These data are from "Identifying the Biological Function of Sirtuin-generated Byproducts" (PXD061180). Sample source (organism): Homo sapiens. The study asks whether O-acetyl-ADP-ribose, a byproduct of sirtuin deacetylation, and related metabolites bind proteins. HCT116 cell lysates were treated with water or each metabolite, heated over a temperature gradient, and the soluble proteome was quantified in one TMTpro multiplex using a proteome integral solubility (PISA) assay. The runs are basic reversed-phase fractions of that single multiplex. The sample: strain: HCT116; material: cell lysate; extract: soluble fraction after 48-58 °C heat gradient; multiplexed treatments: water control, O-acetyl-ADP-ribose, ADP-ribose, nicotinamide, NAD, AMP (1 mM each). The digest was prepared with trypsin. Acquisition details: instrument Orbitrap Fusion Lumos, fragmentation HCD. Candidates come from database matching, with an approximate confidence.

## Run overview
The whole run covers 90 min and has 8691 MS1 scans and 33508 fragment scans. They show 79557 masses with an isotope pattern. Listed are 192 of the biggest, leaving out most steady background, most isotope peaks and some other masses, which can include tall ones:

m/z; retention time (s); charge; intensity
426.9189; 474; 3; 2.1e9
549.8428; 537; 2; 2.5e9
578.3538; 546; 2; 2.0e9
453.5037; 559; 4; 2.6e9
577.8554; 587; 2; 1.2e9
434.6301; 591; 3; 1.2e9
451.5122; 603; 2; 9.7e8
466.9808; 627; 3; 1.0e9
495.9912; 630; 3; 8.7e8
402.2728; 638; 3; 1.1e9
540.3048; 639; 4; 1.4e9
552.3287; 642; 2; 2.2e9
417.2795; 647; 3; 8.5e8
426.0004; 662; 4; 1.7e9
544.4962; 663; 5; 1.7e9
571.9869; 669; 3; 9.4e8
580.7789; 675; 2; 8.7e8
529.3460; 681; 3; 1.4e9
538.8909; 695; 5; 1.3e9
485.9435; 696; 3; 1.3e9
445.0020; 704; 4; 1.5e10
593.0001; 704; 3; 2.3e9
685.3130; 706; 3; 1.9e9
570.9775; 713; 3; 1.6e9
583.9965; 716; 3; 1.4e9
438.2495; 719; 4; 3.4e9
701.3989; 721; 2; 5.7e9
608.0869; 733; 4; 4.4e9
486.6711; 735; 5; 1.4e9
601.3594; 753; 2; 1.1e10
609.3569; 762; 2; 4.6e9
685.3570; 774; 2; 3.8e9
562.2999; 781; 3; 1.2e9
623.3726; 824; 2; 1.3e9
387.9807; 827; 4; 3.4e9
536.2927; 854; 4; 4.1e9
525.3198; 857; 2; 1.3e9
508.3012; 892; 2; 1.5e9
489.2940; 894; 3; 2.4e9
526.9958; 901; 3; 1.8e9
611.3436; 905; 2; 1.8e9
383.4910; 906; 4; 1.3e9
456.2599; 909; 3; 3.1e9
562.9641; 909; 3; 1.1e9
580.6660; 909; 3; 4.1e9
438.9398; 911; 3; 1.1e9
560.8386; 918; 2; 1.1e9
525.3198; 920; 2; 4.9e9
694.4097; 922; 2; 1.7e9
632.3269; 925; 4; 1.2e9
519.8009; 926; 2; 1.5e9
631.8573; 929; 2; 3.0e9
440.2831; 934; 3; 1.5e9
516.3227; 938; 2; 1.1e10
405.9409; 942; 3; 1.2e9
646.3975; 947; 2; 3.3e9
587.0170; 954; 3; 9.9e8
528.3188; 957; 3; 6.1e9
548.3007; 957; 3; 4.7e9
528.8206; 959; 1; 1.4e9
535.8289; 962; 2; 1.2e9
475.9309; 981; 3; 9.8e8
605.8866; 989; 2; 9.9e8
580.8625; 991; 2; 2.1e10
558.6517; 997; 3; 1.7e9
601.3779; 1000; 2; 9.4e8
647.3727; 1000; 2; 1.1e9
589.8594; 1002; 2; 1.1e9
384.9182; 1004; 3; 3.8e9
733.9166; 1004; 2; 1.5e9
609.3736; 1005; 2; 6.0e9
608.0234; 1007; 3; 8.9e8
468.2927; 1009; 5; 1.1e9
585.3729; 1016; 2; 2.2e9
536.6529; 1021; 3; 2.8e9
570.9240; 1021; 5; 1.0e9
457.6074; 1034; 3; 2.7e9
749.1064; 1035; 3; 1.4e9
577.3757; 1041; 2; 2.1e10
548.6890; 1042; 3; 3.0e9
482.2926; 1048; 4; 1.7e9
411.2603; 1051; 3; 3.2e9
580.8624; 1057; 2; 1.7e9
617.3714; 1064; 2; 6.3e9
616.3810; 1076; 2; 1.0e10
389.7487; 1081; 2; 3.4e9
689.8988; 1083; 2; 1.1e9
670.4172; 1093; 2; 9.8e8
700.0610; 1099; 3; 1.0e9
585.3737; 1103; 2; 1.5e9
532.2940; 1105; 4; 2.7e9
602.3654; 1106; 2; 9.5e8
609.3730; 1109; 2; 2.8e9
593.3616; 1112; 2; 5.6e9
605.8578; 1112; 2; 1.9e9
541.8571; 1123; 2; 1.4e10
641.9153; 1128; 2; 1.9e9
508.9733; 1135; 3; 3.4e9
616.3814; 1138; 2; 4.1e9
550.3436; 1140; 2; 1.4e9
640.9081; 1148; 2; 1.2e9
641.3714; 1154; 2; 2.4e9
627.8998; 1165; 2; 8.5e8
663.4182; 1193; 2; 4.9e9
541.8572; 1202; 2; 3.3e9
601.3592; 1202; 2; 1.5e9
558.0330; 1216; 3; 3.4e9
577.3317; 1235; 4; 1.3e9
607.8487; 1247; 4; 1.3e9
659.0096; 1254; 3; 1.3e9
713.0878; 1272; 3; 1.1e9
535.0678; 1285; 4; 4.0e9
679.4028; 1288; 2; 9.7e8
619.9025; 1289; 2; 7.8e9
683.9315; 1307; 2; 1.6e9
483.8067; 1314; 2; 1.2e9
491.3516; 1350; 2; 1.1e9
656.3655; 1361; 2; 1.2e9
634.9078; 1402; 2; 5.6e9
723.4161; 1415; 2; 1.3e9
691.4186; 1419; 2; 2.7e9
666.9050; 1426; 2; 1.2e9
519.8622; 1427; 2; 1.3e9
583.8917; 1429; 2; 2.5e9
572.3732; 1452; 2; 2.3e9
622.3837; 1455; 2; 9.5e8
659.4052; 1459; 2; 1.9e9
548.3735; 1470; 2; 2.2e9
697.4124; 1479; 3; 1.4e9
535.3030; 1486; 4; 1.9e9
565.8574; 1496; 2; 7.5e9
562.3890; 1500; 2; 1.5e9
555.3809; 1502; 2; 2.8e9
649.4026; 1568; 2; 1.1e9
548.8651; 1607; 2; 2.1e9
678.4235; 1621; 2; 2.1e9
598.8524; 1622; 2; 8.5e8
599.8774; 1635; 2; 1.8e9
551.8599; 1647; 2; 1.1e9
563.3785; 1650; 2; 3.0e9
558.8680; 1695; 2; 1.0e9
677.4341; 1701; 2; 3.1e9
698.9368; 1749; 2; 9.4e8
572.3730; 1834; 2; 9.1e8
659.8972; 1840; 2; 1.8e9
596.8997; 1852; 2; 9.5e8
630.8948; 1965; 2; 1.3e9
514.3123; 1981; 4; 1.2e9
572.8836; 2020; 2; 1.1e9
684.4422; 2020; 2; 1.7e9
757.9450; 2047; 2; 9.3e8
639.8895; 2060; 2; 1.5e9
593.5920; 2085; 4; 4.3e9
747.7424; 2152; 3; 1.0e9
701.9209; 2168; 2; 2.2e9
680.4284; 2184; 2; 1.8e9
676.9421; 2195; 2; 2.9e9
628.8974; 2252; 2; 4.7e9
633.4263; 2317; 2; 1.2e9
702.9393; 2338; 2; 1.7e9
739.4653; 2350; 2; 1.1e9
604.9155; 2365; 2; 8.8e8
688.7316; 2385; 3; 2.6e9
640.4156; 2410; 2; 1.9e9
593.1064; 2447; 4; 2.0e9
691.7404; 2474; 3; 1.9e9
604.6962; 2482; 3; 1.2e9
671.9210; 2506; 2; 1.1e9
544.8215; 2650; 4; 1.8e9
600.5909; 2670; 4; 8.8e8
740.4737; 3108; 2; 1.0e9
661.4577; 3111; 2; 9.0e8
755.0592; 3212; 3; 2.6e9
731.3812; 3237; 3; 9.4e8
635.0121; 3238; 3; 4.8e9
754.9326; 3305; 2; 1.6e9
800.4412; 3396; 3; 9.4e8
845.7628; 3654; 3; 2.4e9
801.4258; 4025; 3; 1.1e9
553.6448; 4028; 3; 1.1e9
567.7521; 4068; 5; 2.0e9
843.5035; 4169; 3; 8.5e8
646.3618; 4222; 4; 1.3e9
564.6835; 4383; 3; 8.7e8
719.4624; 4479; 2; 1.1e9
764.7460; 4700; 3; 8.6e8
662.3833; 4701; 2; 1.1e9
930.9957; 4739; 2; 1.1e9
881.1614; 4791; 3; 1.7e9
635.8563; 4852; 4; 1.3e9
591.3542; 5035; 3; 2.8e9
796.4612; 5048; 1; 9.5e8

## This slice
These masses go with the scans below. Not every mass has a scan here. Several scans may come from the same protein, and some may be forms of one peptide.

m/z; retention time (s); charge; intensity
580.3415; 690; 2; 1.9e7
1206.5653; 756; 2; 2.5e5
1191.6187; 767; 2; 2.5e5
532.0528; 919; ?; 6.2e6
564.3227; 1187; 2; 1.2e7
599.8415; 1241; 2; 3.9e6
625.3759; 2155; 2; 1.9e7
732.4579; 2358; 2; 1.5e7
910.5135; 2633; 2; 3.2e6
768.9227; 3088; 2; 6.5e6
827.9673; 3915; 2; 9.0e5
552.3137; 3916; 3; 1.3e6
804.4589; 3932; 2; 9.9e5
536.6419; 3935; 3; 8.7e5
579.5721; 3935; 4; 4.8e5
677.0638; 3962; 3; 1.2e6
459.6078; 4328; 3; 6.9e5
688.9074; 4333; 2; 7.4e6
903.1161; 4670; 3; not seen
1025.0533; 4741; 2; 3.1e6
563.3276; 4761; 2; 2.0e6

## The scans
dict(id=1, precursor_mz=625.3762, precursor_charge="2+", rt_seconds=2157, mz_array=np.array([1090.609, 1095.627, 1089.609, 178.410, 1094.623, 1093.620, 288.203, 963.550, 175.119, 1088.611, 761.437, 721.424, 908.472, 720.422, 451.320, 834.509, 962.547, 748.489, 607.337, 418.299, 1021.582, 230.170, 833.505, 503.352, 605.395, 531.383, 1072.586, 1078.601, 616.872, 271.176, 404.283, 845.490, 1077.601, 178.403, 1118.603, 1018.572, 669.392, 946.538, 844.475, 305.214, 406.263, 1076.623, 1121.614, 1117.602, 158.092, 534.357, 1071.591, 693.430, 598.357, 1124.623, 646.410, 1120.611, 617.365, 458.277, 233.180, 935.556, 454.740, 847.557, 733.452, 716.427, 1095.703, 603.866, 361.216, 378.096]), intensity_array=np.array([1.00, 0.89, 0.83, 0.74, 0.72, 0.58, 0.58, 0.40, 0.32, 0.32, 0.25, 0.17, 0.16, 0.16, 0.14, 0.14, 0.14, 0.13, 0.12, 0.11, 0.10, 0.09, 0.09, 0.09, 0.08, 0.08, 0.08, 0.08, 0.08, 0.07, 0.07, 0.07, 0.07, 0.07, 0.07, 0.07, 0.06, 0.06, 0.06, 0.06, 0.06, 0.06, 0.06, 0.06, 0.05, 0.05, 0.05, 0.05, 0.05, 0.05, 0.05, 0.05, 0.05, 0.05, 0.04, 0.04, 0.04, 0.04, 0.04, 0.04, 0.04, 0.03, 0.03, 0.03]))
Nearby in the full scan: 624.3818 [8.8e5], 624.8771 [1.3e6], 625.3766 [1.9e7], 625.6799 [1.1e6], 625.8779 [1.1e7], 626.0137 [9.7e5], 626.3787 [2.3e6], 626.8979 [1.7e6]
Peak identities:
mz,ion
175.119,y1
288.203,y2
406.263,b1
607.337,b3
720.422,b4
833.505,b5
962.547,b6
158.092,y1-NH3
271.176,y2-NH3
305.214,tag ion
Candidate: (tmtpro)-TSNLLEIR (prob. 99%)
Probably mixed in: (tmtpro)-LIDDM(ox)VAQAM(ox)K(tmtpro) [z=3] - y1 451.320, b2 531.383, y2 598.357, b3 646.410, y3 669.392, b4 761.437, b5 908.472

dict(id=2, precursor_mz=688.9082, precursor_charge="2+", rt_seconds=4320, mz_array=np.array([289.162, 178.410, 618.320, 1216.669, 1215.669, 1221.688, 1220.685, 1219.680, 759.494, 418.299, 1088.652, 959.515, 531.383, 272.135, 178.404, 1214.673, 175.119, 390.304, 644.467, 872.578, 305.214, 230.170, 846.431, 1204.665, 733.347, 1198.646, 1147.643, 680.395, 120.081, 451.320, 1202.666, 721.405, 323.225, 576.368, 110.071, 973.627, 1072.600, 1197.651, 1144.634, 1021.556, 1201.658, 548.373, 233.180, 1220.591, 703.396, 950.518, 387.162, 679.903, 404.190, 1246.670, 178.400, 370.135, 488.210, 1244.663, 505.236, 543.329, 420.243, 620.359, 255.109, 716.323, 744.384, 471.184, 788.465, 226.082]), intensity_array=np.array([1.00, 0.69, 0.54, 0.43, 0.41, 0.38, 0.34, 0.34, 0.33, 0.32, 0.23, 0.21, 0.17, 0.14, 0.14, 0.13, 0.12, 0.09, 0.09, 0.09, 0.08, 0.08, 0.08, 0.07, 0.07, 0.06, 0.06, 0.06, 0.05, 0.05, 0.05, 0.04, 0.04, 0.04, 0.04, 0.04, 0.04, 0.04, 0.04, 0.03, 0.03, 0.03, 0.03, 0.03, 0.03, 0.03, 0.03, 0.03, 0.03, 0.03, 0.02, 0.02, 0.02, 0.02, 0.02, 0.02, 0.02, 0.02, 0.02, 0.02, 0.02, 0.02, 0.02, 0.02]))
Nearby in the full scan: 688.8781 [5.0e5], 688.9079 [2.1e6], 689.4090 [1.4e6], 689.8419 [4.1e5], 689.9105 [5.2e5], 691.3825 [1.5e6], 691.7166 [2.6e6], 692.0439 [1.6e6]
Peak identities:
mz,ion
175.119,y1
289.162,y2
404.190,y3
505.236,y4
618.320,y5
733.347,y6
846.431,y7
959.515,y8
418.299,b1
531.383,b2
644.467,b3
759.494,b4
872.578,b5
973.627,b6
1088.652,b7
272.135,y2-NH3
387.162,y3-NH3
488.210,y4-NH3
716.323,y6-NH3
390.304,a1
679.903,parent-H2O²⁺
680.395,parent-NH3²⁺
305.214,tag ion
Candidate: (tmtpro)-ILLDLTDNR (prob. 99%)

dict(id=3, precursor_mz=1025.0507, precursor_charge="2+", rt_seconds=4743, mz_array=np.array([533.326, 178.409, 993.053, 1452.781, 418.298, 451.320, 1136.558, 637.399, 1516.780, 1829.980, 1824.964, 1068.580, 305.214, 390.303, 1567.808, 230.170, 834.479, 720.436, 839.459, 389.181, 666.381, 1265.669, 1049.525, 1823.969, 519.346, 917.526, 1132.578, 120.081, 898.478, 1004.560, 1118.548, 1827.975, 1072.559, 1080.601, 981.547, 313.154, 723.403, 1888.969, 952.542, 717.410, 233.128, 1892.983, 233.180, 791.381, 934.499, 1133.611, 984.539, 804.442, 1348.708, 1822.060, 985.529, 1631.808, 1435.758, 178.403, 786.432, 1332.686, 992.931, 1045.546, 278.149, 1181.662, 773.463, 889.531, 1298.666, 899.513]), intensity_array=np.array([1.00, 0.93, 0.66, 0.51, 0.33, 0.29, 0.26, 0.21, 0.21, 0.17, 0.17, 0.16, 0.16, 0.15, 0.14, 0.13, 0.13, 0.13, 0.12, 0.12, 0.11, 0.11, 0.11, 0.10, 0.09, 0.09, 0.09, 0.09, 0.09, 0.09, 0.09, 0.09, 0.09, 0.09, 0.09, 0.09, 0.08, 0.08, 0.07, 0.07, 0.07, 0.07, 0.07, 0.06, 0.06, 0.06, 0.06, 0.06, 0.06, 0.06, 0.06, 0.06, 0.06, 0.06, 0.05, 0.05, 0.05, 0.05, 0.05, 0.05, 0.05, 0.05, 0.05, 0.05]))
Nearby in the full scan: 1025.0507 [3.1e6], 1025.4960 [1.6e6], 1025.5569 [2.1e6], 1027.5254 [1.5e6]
Peak identities:
mz,ion
451.320,y1
637.399,y2
898.478,y4
1045.546,y5
1132.578,y6
1332.686,y8
1516.780,y10
1631.808,y11
418.298,b1
533.326,b2
717.410,b4
804.442,b5
917.526,b6
1004.560,b7
1265.669,b9
720.436,y3-CH4SO
834.479,y4-CH4SO
981.547,y5-CH4SO
1068.580,y6-CH4SO
1181.662,y7-CH4SO
1452.781,y10-CH4SO
1567.808,y11-CH4SO
786.432,b5-H2O
899.513,b6-H2O
1133.611,b8-H2O
1348.708,b10-CH4SO
390.303,a1
889.531,a6
993.053,parent-CH4SO²⁺
120.081,imm(F)
305.214,tag ion
Candidate: (tmtpro)-IDPSSLSFNM(ox)WK(tmtpro) (prob. 99%)

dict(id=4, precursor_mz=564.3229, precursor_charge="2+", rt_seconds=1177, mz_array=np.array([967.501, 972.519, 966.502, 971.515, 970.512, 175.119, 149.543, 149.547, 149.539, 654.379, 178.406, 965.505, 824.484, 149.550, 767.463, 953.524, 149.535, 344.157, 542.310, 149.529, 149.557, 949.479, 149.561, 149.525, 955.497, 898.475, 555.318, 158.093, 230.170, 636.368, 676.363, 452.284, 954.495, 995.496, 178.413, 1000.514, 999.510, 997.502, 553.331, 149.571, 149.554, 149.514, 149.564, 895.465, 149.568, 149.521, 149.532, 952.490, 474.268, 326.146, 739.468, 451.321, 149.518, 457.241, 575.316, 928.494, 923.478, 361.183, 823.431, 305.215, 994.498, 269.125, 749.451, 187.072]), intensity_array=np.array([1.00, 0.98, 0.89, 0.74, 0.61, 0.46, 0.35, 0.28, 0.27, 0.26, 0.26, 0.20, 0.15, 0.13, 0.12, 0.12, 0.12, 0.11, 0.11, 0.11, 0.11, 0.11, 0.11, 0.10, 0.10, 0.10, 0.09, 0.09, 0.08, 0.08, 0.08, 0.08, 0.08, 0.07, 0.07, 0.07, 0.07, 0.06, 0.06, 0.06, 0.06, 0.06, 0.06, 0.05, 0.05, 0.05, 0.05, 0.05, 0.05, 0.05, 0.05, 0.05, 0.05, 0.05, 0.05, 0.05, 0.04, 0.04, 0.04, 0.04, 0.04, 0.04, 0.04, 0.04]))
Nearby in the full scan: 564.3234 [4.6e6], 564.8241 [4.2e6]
Peak identities:
mz,ion
175.119,y1
361.183,y3
474.268,y4
575.316,y5
676.363,y6
452.284,b1
553.331,b2
654.379,b3
767.463,b4
824.484,b5
953.524,b6
158.093,y1-NH3
344.157,y3-NH3
457.241,y4-NH3
636.368,b3-H2O
749.451,b4-H2O
739.468,a4
555.318,parent-H2O²⁺
305.215,tag ion
Candidate: (tmtpro)-FTTLGER (prob. 99%)

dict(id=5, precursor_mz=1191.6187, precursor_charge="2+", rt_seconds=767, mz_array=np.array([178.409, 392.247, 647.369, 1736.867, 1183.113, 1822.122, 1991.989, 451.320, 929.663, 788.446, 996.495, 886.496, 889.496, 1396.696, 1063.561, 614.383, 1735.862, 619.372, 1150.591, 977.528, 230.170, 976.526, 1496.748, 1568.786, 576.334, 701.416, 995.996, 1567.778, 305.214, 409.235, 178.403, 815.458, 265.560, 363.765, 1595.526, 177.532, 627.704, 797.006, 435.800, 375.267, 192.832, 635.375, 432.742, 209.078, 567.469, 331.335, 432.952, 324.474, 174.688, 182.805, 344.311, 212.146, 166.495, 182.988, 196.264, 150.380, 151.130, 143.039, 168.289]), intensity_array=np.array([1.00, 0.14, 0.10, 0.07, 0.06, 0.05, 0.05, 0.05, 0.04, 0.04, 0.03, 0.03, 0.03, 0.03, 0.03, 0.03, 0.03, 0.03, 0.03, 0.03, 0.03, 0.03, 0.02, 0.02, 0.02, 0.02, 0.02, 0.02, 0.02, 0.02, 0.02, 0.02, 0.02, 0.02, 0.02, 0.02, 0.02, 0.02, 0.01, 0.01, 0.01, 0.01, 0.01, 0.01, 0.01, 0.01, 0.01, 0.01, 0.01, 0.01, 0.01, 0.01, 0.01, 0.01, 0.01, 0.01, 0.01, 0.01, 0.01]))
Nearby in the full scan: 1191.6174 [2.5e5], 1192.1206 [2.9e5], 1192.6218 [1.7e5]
Peak identities:
mz,ion
451.320,y1
614.383,y2
701.416,y3
788.446,y4
889.496,y5
976.526,y6
1063.561,y7
1150.591,y8
1496.748,y12
1567.778,y13
1735.862,y15
995.996,y18²⁺
392.247,b1
576.334,b3
647.369,b4
815.458,b6
886.496,b7
619.372,a4
1183.113,parent-NH3²⁺
305.214,tag ion
977.528,y6 13C
996.495,y18²⁺ 13C
1568.786,y13 13C
Candidate: (tmtpro)-SPSAPAATSSASSSTSSYK(tmtpro) (prob. 99%)

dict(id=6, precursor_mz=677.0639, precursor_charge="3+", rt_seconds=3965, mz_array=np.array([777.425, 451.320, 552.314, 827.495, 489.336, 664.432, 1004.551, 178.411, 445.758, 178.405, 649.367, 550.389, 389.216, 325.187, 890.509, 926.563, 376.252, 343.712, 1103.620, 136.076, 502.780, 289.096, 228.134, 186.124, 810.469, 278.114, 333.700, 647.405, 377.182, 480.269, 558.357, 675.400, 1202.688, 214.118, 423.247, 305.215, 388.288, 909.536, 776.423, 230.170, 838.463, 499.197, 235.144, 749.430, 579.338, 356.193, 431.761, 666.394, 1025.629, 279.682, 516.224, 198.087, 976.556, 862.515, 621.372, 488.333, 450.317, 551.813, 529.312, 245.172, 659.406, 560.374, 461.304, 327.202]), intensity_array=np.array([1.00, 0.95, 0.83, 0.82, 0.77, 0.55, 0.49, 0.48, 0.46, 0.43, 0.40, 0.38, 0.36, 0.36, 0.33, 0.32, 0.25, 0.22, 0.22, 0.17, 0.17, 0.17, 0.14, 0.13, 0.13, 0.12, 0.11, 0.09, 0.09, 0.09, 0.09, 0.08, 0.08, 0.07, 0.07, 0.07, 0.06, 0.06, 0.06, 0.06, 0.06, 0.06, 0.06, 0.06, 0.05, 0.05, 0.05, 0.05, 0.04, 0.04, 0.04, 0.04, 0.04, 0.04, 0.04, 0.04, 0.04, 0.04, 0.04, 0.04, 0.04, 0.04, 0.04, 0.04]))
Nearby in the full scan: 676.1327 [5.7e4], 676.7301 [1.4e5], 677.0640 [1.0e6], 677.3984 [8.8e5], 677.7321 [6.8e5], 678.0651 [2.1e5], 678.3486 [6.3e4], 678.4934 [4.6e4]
Peak identities:
mz,ion
451.320,y1
550.389,y2
664.432,y3
827.495,y4
926.563,y5
1025.629,y6
376.252,b1
489.336,b2
649.367,b3
777.425,b4
890.509,b5
1004.551,b6
1103.620,b7
1202.688,b8
647.405,y3-NH3
810.469,y4-NH3
909.536,y5-NH3
621.372,a3
749.430,a4
862.515,a5
976.556,a6
186.124,internal NV-CO
214.118,internal NV
228.134,internal LN
278.114,internal YN
289.096,internal C(cam)Q
327.202,internal LNV
356.193,internal QLN
377.182,internal VYN
516.224,internal C(cam)QLN
136.076,imm(Y)
305.215,tag ion
Candidate: (tmtpro)-AIC(cam)QLNVVYNVK(tmtpro) (prob. 99%)

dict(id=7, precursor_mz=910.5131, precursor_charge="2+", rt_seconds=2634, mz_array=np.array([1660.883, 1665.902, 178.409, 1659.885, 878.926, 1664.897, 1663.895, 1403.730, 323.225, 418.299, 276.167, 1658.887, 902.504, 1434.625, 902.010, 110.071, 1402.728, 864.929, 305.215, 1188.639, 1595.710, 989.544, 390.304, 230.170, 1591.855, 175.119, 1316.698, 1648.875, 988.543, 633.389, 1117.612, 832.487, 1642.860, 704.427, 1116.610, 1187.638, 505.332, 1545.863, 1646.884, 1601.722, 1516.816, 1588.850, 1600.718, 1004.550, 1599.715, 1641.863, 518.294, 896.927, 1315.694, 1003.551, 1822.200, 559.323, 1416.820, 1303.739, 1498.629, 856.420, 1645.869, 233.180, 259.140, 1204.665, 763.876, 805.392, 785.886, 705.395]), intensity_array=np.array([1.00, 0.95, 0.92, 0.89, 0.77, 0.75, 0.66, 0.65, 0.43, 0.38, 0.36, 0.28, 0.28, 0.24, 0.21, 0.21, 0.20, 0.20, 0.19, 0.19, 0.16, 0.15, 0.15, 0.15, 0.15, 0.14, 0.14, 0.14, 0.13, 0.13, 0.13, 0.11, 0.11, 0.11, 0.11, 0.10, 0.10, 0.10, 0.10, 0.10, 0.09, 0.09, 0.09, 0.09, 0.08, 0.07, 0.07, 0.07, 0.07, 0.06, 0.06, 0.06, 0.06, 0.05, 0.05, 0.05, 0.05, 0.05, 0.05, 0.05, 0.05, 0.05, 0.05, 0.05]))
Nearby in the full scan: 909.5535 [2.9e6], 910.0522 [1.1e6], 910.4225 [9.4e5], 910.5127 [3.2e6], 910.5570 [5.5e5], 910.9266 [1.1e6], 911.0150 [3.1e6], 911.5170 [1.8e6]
Peak identities:
mz,ion
175.119,y1
276.167,y2
518.294,y4
988.543,y9
1116.610,y10
1187.638,y11
1315.694,y12
1402.728,y13
418.299,b1
505.332,b2
633.389,b3
704.427,b4
832.487,b5
1003.551,b7
259.140,y2-NH3
390.304,a1
305.215,tag ion
989.544,y9 13C
1117.612,y10 13C
Candidate: (tmtpro)-LSQAQGNLSVLETR (prob. 99%)

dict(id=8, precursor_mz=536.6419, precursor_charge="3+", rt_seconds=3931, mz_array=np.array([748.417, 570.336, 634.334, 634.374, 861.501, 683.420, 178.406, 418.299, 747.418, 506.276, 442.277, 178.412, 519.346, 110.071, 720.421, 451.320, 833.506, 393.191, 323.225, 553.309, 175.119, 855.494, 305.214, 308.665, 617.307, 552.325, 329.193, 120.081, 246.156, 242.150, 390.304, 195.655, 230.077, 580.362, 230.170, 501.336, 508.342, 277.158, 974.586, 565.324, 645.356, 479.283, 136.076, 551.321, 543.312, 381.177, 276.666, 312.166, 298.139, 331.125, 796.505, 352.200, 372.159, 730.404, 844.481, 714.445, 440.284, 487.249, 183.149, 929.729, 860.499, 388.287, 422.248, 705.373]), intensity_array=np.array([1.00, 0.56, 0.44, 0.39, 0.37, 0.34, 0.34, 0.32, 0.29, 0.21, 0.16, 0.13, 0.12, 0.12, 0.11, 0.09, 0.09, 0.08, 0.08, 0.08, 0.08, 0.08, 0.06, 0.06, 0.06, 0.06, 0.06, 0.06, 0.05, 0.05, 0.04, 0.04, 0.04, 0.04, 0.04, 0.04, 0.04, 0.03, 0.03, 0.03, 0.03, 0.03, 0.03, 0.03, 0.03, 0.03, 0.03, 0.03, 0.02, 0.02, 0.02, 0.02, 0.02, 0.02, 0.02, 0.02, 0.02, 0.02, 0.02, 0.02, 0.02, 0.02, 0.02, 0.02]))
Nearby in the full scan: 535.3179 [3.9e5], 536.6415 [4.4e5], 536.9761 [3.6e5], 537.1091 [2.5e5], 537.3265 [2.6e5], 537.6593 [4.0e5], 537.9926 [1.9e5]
Peak identities:
mz,ion
175.119,y1
246.156,y2
393.191,y3
506.276,y4
634.334,y5
747.418,y6
860.499,y7
418.299,b1
519.346,b2
634.374,b3
748.417,b4
861.501,b5
974.586,b6
329.193,y3-CH4SO
442.277,y4-CH4SO
570.336,y5-CH4SO
617.307,y5-NH3
683.420,y6-CH4SO
796.505,y7-CH4SO
501.336,b2-H2O
730.404,b4-H2O
844.481,b5-NH3
390.304,a1
720.421,a4
833.506,a5
230.077,internal DN
242.150,internal LQ
331.125,internal TDN
305.214,tag ion
Candidate: (tmtpro)-ITDNLLQLM(ox)AR (prob. 99%)

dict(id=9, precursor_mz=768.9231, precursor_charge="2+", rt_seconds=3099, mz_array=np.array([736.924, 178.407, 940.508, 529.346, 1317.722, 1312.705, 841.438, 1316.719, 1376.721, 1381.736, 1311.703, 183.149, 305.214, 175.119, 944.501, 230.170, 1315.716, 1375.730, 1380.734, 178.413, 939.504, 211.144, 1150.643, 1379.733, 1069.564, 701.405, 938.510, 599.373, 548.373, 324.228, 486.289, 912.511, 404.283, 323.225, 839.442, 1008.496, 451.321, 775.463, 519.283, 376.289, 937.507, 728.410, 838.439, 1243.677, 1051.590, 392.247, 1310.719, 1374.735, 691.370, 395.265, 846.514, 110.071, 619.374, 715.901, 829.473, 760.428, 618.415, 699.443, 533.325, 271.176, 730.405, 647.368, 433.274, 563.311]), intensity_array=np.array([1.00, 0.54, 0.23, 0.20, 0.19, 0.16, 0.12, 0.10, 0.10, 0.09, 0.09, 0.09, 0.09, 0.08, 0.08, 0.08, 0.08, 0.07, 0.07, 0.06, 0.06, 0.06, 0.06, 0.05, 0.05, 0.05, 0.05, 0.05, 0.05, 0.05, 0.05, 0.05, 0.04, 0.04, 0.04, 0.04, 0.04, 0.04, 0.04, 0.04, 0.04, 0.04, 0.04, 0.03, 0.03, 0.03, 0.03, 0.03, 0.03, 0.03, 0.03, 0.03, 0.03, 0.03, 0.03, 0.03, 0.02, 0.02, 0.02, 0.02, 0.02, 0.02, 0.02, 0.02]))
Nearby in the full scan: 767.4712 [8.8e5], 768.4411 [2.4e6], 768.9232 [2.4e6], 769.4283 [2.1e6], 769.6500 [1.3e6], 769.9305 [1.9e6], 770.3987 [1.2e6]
Peak identities:
mz,ion
175.119,y1
529.346,y4
404.283,b1
533.325,b2
647.368,b3
1008.496,b6
271.176,y2-NH3
1069.564,y9-CH4SO
730.405,b4-CH4SO
829.473,b5-CH4SO
944.501,b6-CH4SO
376.289,a1
619.374,a3
736.924,parent-CH4SO²⁺
305.214,tag ion
Candidate: (tmtpro)-VENM(ox)VDQLLR (prob. 90%)

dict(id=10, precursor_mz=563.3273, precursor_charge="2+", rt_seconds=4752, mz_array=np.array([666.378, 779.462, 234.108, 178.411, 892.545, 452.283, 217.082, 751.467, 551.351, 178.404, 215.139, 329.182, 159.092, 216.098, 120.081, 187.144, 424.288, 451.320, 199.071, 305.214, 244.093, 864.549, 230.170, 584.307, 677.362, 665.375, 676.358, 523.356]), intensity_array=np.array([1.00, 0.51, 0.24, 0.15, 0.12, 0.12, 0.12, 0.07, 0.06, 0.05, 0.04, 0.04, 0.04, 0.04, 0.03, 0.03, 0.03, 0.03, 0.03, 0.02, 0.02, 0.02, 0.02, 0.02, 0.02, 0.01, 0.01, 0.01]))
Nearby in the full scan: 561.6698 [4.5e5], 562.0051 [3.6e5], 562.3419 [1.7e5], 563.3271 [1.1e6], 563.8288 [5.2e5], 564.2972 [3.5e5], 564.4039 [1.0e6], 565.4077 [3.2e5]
Peak identities:
mz,ion
234.108,y2
452.283,b1
551.351,b2
666.378,b3
779.462,b4
892.545,b5
216.098,y2-H2O
217.082,y2-NH3
329.182,y3-H2O
424.288,a1
523.356,a2
751.467,a4
864.549,a5
187.144,internal LT-CO
215.139,internal LT
120.081,imm(F)
305.214,tag ion
Candidate: (tmtpro)-FVDILTN (prob. 98%)

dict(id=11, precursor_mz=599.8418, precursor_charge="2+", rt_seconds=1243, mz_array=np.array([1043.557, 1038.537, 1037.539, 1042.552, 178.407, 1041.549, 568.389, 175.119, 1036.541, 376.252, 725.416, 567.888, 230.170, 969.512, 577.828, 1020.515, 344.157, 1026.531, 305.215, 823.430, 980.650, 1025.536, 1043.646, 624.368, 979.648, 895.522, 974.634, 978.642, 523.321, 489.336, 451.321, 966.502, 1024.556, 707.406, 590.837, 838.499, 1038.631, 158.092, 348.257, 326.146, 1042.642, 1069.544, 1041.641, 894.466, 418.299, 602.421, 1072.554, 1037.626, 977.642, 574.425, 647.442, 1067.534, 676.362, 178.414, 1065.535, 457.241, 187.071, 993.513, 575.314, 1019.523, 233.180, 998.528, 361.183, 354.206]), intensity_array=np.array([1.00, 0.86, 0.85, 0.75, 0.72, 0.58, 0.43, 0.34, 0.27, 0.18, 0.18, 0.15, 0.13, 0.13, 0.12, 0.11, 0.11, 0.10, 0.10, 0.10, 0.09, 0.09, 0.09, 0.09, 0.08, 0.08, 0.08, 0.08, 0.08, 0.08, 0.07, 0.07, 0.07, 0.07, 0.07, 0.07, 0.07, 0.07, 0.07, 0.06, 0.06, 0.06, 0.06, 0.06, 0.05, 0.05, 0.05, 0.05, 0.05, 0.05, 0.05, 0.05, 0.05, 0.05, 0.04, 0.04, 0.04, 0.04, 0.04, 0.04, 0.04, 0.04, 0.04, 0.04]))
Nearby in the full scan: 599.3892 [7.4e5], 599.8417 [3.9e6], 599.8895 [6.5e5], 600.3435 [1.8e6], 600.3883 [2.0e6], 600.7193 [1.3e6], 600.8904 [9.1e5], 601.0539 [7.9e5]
Compared with scan 4, this peptide measures about 71.04 Da heavier. Shared peaks include that scan's y1, y3, y5 and y6. Shifted by that mass: that scan's b1 to 523.321 (b2 here), b2 to 624.368 (b3 here), b3 to 725.416 (b4 here), b4 to 838.499 (b5 here), b5 to 895.522 (b6 here).
Peak identities:
mz,ion
175.119,y1
361.183,y3
575.314,y5
676.362,y6
823.430,y7
376.252,b1
523.321,b2
624.368,b3
725.416,b4
838.499,b5
895.522,b6
1024.556,b7
158.092,y1-NH3
344.157,y3-NH3
457.241,y4-NH3
707.406,b4-H2O
348.257,a1
590.837,parent-H2O²⁺
305.215,tag ion
Candidate: (tmtpro)-AFTTLGER (prob. 99%)

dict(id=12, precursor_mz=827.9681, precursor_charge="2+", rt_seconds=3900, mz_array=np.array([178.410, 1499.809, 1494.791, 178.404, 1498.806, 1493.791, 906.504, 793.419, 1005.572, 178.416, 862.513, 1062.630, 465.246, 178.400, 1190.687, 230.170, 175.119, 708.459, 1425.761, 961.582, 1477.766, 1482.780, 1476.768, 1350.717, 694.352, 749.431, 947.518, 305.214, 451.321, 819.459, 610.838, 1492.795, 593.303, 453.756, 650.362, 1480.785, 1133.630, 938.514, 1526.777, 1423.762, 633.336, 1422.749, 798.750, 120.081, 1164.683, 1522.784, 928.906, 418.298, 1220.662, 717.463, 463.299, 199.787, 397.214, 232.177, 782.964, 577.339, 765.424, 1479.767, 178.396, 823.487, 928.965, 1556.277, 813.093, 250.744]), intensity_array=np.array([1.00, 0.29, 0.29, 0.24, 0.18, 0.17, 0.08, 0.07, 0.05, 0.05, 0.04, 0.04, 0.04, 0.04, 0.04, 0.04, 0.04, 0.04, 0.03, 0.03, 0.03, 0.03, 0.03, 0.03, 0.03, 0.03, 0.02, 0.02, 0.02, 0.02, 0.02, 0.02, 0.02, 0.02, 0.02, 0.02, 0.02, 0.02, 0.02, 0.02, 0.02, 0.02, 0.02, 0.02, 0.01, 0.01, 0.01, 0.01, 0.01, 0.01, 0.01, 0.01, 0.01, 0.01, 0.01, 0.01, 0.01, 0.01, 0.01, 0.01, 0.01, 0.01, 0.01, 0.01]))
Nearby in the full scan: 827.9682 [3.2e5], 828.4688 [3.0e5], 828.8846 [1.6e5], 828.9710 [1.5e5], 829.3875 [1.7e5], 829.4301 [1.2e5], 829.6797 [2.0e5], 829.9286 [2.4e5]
Peak identities:
mz,ion
175.119,y1
650.362,y5
749.431,y6
862.513,y7
961.582,y8
1062.630,y9
1190.687,y10
465.246,b1
593.303,b2
694.352,b3
793.419,b4
906.504,b5
1005.572,b6
1133.630,b7
1220.662,b8
633.336,y5-NH3
765.424,a4
819.459,parent-NH3²⁺
120.081,imm(F)
305.214,tag ion
Candidate: (tmtpro)-C(cam)QTVIVQSFLR (prob. 99%)

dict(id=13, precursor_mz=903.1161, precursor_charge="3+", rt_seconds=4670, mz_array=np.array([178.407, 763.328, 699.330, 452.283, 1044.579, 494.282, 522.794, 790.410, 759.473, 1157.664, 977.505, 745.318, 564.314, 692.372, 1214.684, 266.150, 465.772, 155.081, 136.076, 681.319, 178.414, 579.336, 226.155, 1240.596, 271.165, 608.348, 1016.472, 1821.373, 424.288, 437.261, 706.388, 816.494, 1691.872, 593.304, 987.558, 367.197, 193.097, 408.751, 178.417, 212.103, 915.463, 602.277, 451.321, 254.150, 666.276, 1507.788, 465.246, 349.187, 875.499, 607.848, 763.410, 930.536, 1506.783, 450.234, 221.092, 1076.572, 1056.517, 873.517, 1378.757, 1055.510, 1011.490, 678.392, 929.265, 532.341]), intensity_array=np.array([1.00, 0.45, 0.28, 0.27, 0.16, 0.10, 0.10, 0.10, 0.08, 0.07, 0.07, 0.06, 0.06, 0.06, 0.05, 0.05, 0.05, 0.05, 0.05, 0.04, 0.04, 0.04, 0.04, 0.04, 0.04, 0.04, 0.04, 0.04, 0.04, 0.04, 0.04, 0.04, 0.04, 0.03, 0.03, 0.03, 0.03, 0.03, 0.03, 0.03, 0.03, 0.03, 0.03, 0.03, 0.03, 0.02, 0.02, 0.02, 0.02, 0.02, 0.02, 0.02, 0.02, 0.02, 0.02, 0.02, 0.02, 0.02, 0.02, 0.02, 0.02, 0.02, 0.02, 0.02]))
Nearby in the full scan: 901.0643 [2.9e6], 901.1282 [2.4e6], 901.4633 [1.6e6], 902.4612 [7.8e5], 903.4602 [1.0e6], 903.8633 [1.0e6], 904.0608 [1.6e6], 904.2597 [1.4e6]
Peak identities:
mz,ion
666.276,y7
763.328,y8
1016.472,y11
452.283,b1
759.473,b4
816.494,b5
873.517,b6
930.536,b7
987.558,b8
1044.579,b9
1157.664,b10
1214.684,b11
1506.783,b13
1691.872,b15
602.277,y7-CH4SO
699.330,y8-CH4SO
745.318,y8-H2O
424.288,a1
254.150,internal PGV
266.150,internal PPA
367.197,internal PPAT
136.076,imm(Y)
1507.788,b13 13C
Candidate: (tmtpro)-FPPLGGGGGIGYEANPGVPPATM(ox)SGS (prob. 95%)

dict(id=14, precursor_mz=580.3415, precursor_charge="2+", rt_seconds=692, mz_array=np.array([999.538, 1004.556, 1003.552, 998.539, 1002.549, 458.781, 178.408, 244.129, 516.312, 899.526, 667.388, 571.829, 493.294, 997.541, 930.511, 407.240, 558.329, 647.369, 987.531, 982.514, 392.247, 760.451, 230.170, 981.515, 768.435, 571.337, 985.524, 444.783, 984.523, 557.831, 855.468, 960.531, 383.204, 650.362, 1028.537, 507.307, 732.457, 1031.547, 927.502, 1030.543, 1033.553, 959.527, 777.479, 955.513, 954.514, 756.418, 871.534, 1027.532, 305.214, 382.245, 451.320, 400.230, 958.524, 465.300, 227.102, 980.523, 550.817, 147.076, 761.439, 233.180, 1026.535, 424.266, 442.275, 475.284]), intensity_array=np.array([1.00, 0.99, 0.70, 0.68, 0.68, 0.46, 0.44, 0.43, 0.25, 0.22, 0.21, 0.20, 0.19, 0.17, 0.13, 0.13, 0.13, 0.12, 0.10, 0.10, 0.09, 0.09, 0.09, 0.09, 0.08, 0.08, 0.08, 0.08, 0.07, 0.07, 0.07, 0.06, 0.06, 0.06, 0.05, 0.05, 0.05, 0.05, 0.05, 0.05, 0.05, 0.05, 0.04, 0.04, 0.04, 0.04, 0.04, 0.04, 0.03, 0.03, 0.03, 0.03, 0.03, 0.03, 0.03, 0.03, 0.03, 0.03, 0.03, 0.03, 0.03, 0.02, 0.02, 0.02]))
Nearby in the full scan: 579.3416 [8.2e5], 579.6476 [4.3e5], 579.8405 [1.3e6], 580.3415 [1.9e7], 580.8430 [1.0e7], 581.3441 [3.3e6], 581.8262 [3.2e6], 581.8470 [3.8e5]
Peak identities:
mz,ion
147.076,y1
244.129,y2
400.230,y3
667.388,y6
768.435,y7
392.247,b1
493.294,b2
647.369,b4
760.451,b5
458.781,b6²⁺
507.307,b7²⁺
227.102,y2-NH3
383.204,y3-NH3
650.362,y6-NH3
475.284,b2-H2O
899.526,b6-NH3
465.300,a2
732.457,a5
571.337,parent-H2O²⁺
571.829,parent-NH3²⁺
424.266,internal PGLR
305.214,tag ion
Candidate: (tmtpro)-STPGLRPQ (prob. 99%)

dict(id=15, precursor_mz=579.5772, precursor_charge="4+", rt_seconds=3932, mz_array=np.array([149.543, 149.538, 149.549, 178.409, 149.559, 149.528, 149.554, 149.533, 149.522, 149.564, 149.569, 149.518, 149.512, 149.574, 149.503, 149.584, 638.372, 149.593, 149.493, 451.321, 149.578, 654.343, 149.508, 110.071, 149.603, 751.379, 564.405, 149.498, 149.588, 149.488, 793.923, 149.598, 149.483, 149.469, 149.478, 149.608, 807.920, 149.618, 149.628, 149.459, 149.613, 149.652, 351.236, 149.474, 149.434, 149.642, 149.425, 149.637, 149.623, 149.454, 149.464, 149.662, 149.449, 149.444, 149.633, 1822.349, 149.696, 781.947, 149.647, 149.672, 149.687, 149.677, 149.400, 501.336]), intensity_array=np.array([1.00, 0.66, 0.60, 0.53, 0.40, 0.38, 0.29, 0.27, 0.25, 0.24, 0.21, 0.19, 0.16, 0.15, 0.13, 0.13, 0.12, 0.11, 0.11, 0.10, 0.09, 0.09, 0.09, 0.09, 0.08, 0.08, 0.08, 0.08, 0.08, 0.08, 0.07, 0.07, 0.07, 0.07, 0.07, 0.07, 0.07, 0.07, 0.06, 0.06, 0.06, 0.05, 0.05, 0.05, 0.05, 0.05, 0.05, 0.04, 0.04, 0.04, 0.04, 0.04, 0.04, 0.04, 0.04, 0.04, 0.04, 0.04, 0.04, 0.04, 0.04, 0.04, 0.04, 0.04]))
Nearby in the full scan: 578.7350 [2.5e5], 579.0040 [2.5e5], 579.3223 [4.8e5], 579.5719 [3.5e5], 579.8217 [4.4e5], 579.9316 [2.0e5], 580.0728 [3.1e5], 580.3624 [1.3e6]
Peak identities:
mz,ion
451.321,y1
564.405,y2
351.236,y3²⁺
638.372,y9²⁺
781.947,y12²⁺
654.343,b3
110.071,imm(H)
Candidate: (tmtpro)-DYAVSTVPVADGLHLK(tmtpro) + a sodium ion in place of a proton (+21.982 Da) (site open) (prob. 40%)

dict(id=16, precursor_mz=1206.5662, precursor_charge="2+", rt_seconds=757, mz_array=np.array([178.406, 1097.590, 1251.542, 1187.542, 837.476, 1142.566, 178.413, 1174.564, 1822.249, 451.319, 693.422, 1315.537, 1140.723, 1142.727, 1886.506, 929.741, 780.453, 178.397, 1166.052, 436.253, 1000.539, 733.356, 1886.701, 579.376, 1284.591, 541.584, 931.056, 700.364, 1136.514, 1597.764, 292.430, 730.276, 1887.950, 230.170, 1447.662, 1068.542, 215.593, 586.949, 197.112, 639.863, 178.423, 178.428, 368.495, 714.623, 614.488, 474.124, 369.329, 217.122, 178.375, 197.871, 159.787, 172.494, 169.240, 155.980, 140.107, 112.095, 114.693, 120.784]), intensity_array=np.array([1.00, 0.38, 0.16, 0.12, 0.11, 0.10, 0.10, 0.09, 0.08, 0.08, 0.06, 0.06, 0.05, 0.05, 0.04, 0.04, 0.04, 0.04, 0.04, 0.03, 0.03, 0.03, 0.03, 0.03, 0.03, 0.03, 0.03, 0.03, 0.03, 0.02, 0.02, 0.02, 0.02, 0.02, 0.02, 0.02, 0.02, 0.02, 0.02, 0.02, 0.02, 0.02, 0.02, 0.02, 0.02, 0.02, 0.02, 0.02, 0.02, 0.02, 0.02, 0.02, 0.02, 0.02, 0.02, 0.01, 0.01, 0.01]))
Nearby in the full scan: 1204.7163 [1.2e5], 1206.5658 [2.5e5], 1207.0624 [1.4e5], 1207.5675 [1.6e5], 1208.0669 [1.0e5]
Peak identities:
mz,ion
451.319,y1
579.376,y2
693.422,y4
780.453,y5
837.476,y6
1000.539,y7
1097.590,y8
436.253,b1
1315.537,b11
1136.514,b10-CH4SO
1251.542,b11-CH4SO
1174.564,parent-CH4SO²⁺
Candidate: (tmtpro)-MGGGGAM(ox)NM(ox)GDPYGSGGQK(tmtpro) (prob. 70%) / (tmtpro)-M(ox)GGGGAMNM(ox)GDPYGSGGQK(tmtpro) (prob. 10%) / (tmtpro)-M(ox)GGGGAM(ox)NMGDPYGSGGQK(tmtpro) (prob. 10%)
The peaks do not settle the modification site.

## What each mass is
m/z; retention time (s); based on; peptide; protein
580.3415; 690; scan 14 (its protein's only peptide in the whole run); (tmtpro)-STPGLRPQ; RTCA (rests on one peptide)
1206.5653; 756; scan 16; (tmtpro)-MGGGGAM(ox)NM(ox)GDPYGSGGQK(tmtpro) (site uncertain); SFPQ
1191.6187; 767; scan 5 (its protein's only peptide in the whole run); (tmtpro)-SPSAPAATSSASSSTSSYK(tmtpro); LRRC41 (rests on one peptide)
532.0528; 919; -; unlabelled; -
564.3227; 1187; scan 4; (tmtpro)-FTTLGER; SCARB1
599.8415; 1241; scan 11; (tmtpro)-AFTTLGER; SCARB1
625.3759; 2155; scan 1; (tmtpro)-TSNLLEIR; IGSF3
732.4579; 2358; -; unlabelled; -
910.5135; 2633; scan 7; (tmtpro)-LSQAQGNLSVLETR; IGSF3
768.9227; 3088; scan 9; (tmtpro)-VENM(ox)VDQLLR; IARS1
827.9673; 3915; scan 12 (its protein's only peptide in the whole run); (tmtpro)-C(cam)QTVIVQSFLR; PCID2 (rests on one peptide)
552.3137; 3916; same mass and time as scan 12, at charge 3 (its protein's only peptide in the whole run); (tmtpro)-C(cam)QTVIVQSFLR; PCID2 (rests on one peptide)
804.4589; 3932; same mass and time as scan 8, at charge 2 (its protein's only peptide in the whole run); (tmtpro)-ITDNLLQLM(ox)AR; MON1A (rests on one peptide)
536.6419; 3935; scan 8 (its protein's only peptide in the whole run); (tmtpro)-ITDNLLQLM(ox)AR; MON1A (rests on one peptide)
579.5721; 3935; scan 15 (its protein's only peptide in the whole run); (tmtpro)-DYAVSTVPVADGLHLK(tmtpro), carrying a sodium ion in place of a proton (+21.982 Da) at an undetermined site (only a guess); DDAH1, if the peptide is right (rests on one peptide)
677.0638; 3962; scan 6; (tmtpro)-AIC(cam)QLNVVYNVK(tmtpro); CD109
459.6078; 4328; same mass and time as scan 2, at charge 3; (tmtpro)-ILLDLTDNR; CD109
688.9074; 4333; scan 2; (tmtpro)-ILLDLTDNR; CD109
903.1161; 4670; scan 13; (tmtpro)-FPPLGGGGGIGYEANPGVPPATM(ox)SGS; SFPQ
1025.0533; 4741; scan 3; (tmtpro)-IDPSSLSFNM(ox)WK(tmtpro); SCARB1
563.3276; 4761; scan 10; (tmtpro)-FVDILTN; IARS1

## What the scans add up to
- Scans 1 and 7: 2 peptides of Immunoglobulin superfamily member 3 (IGSF3, O75054). These scans cover residues 665-672 and 819-832 of its 1194 residues.
- Scans 2 and 6: 2 peptides of CD109 antigen (CD109, Q6YHK3). These scans cover residues 864-872 and 1253-1264 of its 1445 residues.
- Scans 3, 4 and 11: 3 peptides of Scavenger receptor class B member 1 (SCARB1, Q8WTV0). These scans cover residues 46-57 and 162-169 of its 552 residues.
- Scans 9 and 10: 2 peptides of Isoleucine--tRNA ligase, cytoplasmic (IARS1, P41252). These scans cover residues 419-428 and 726-732 of its 1262 residues.
- Scans 13 and 16: 2 peptides of Splicing factor, proline- and glutamine-rich (SFPQ, P23246). These scans cover residues 612-656 of its 707 residues.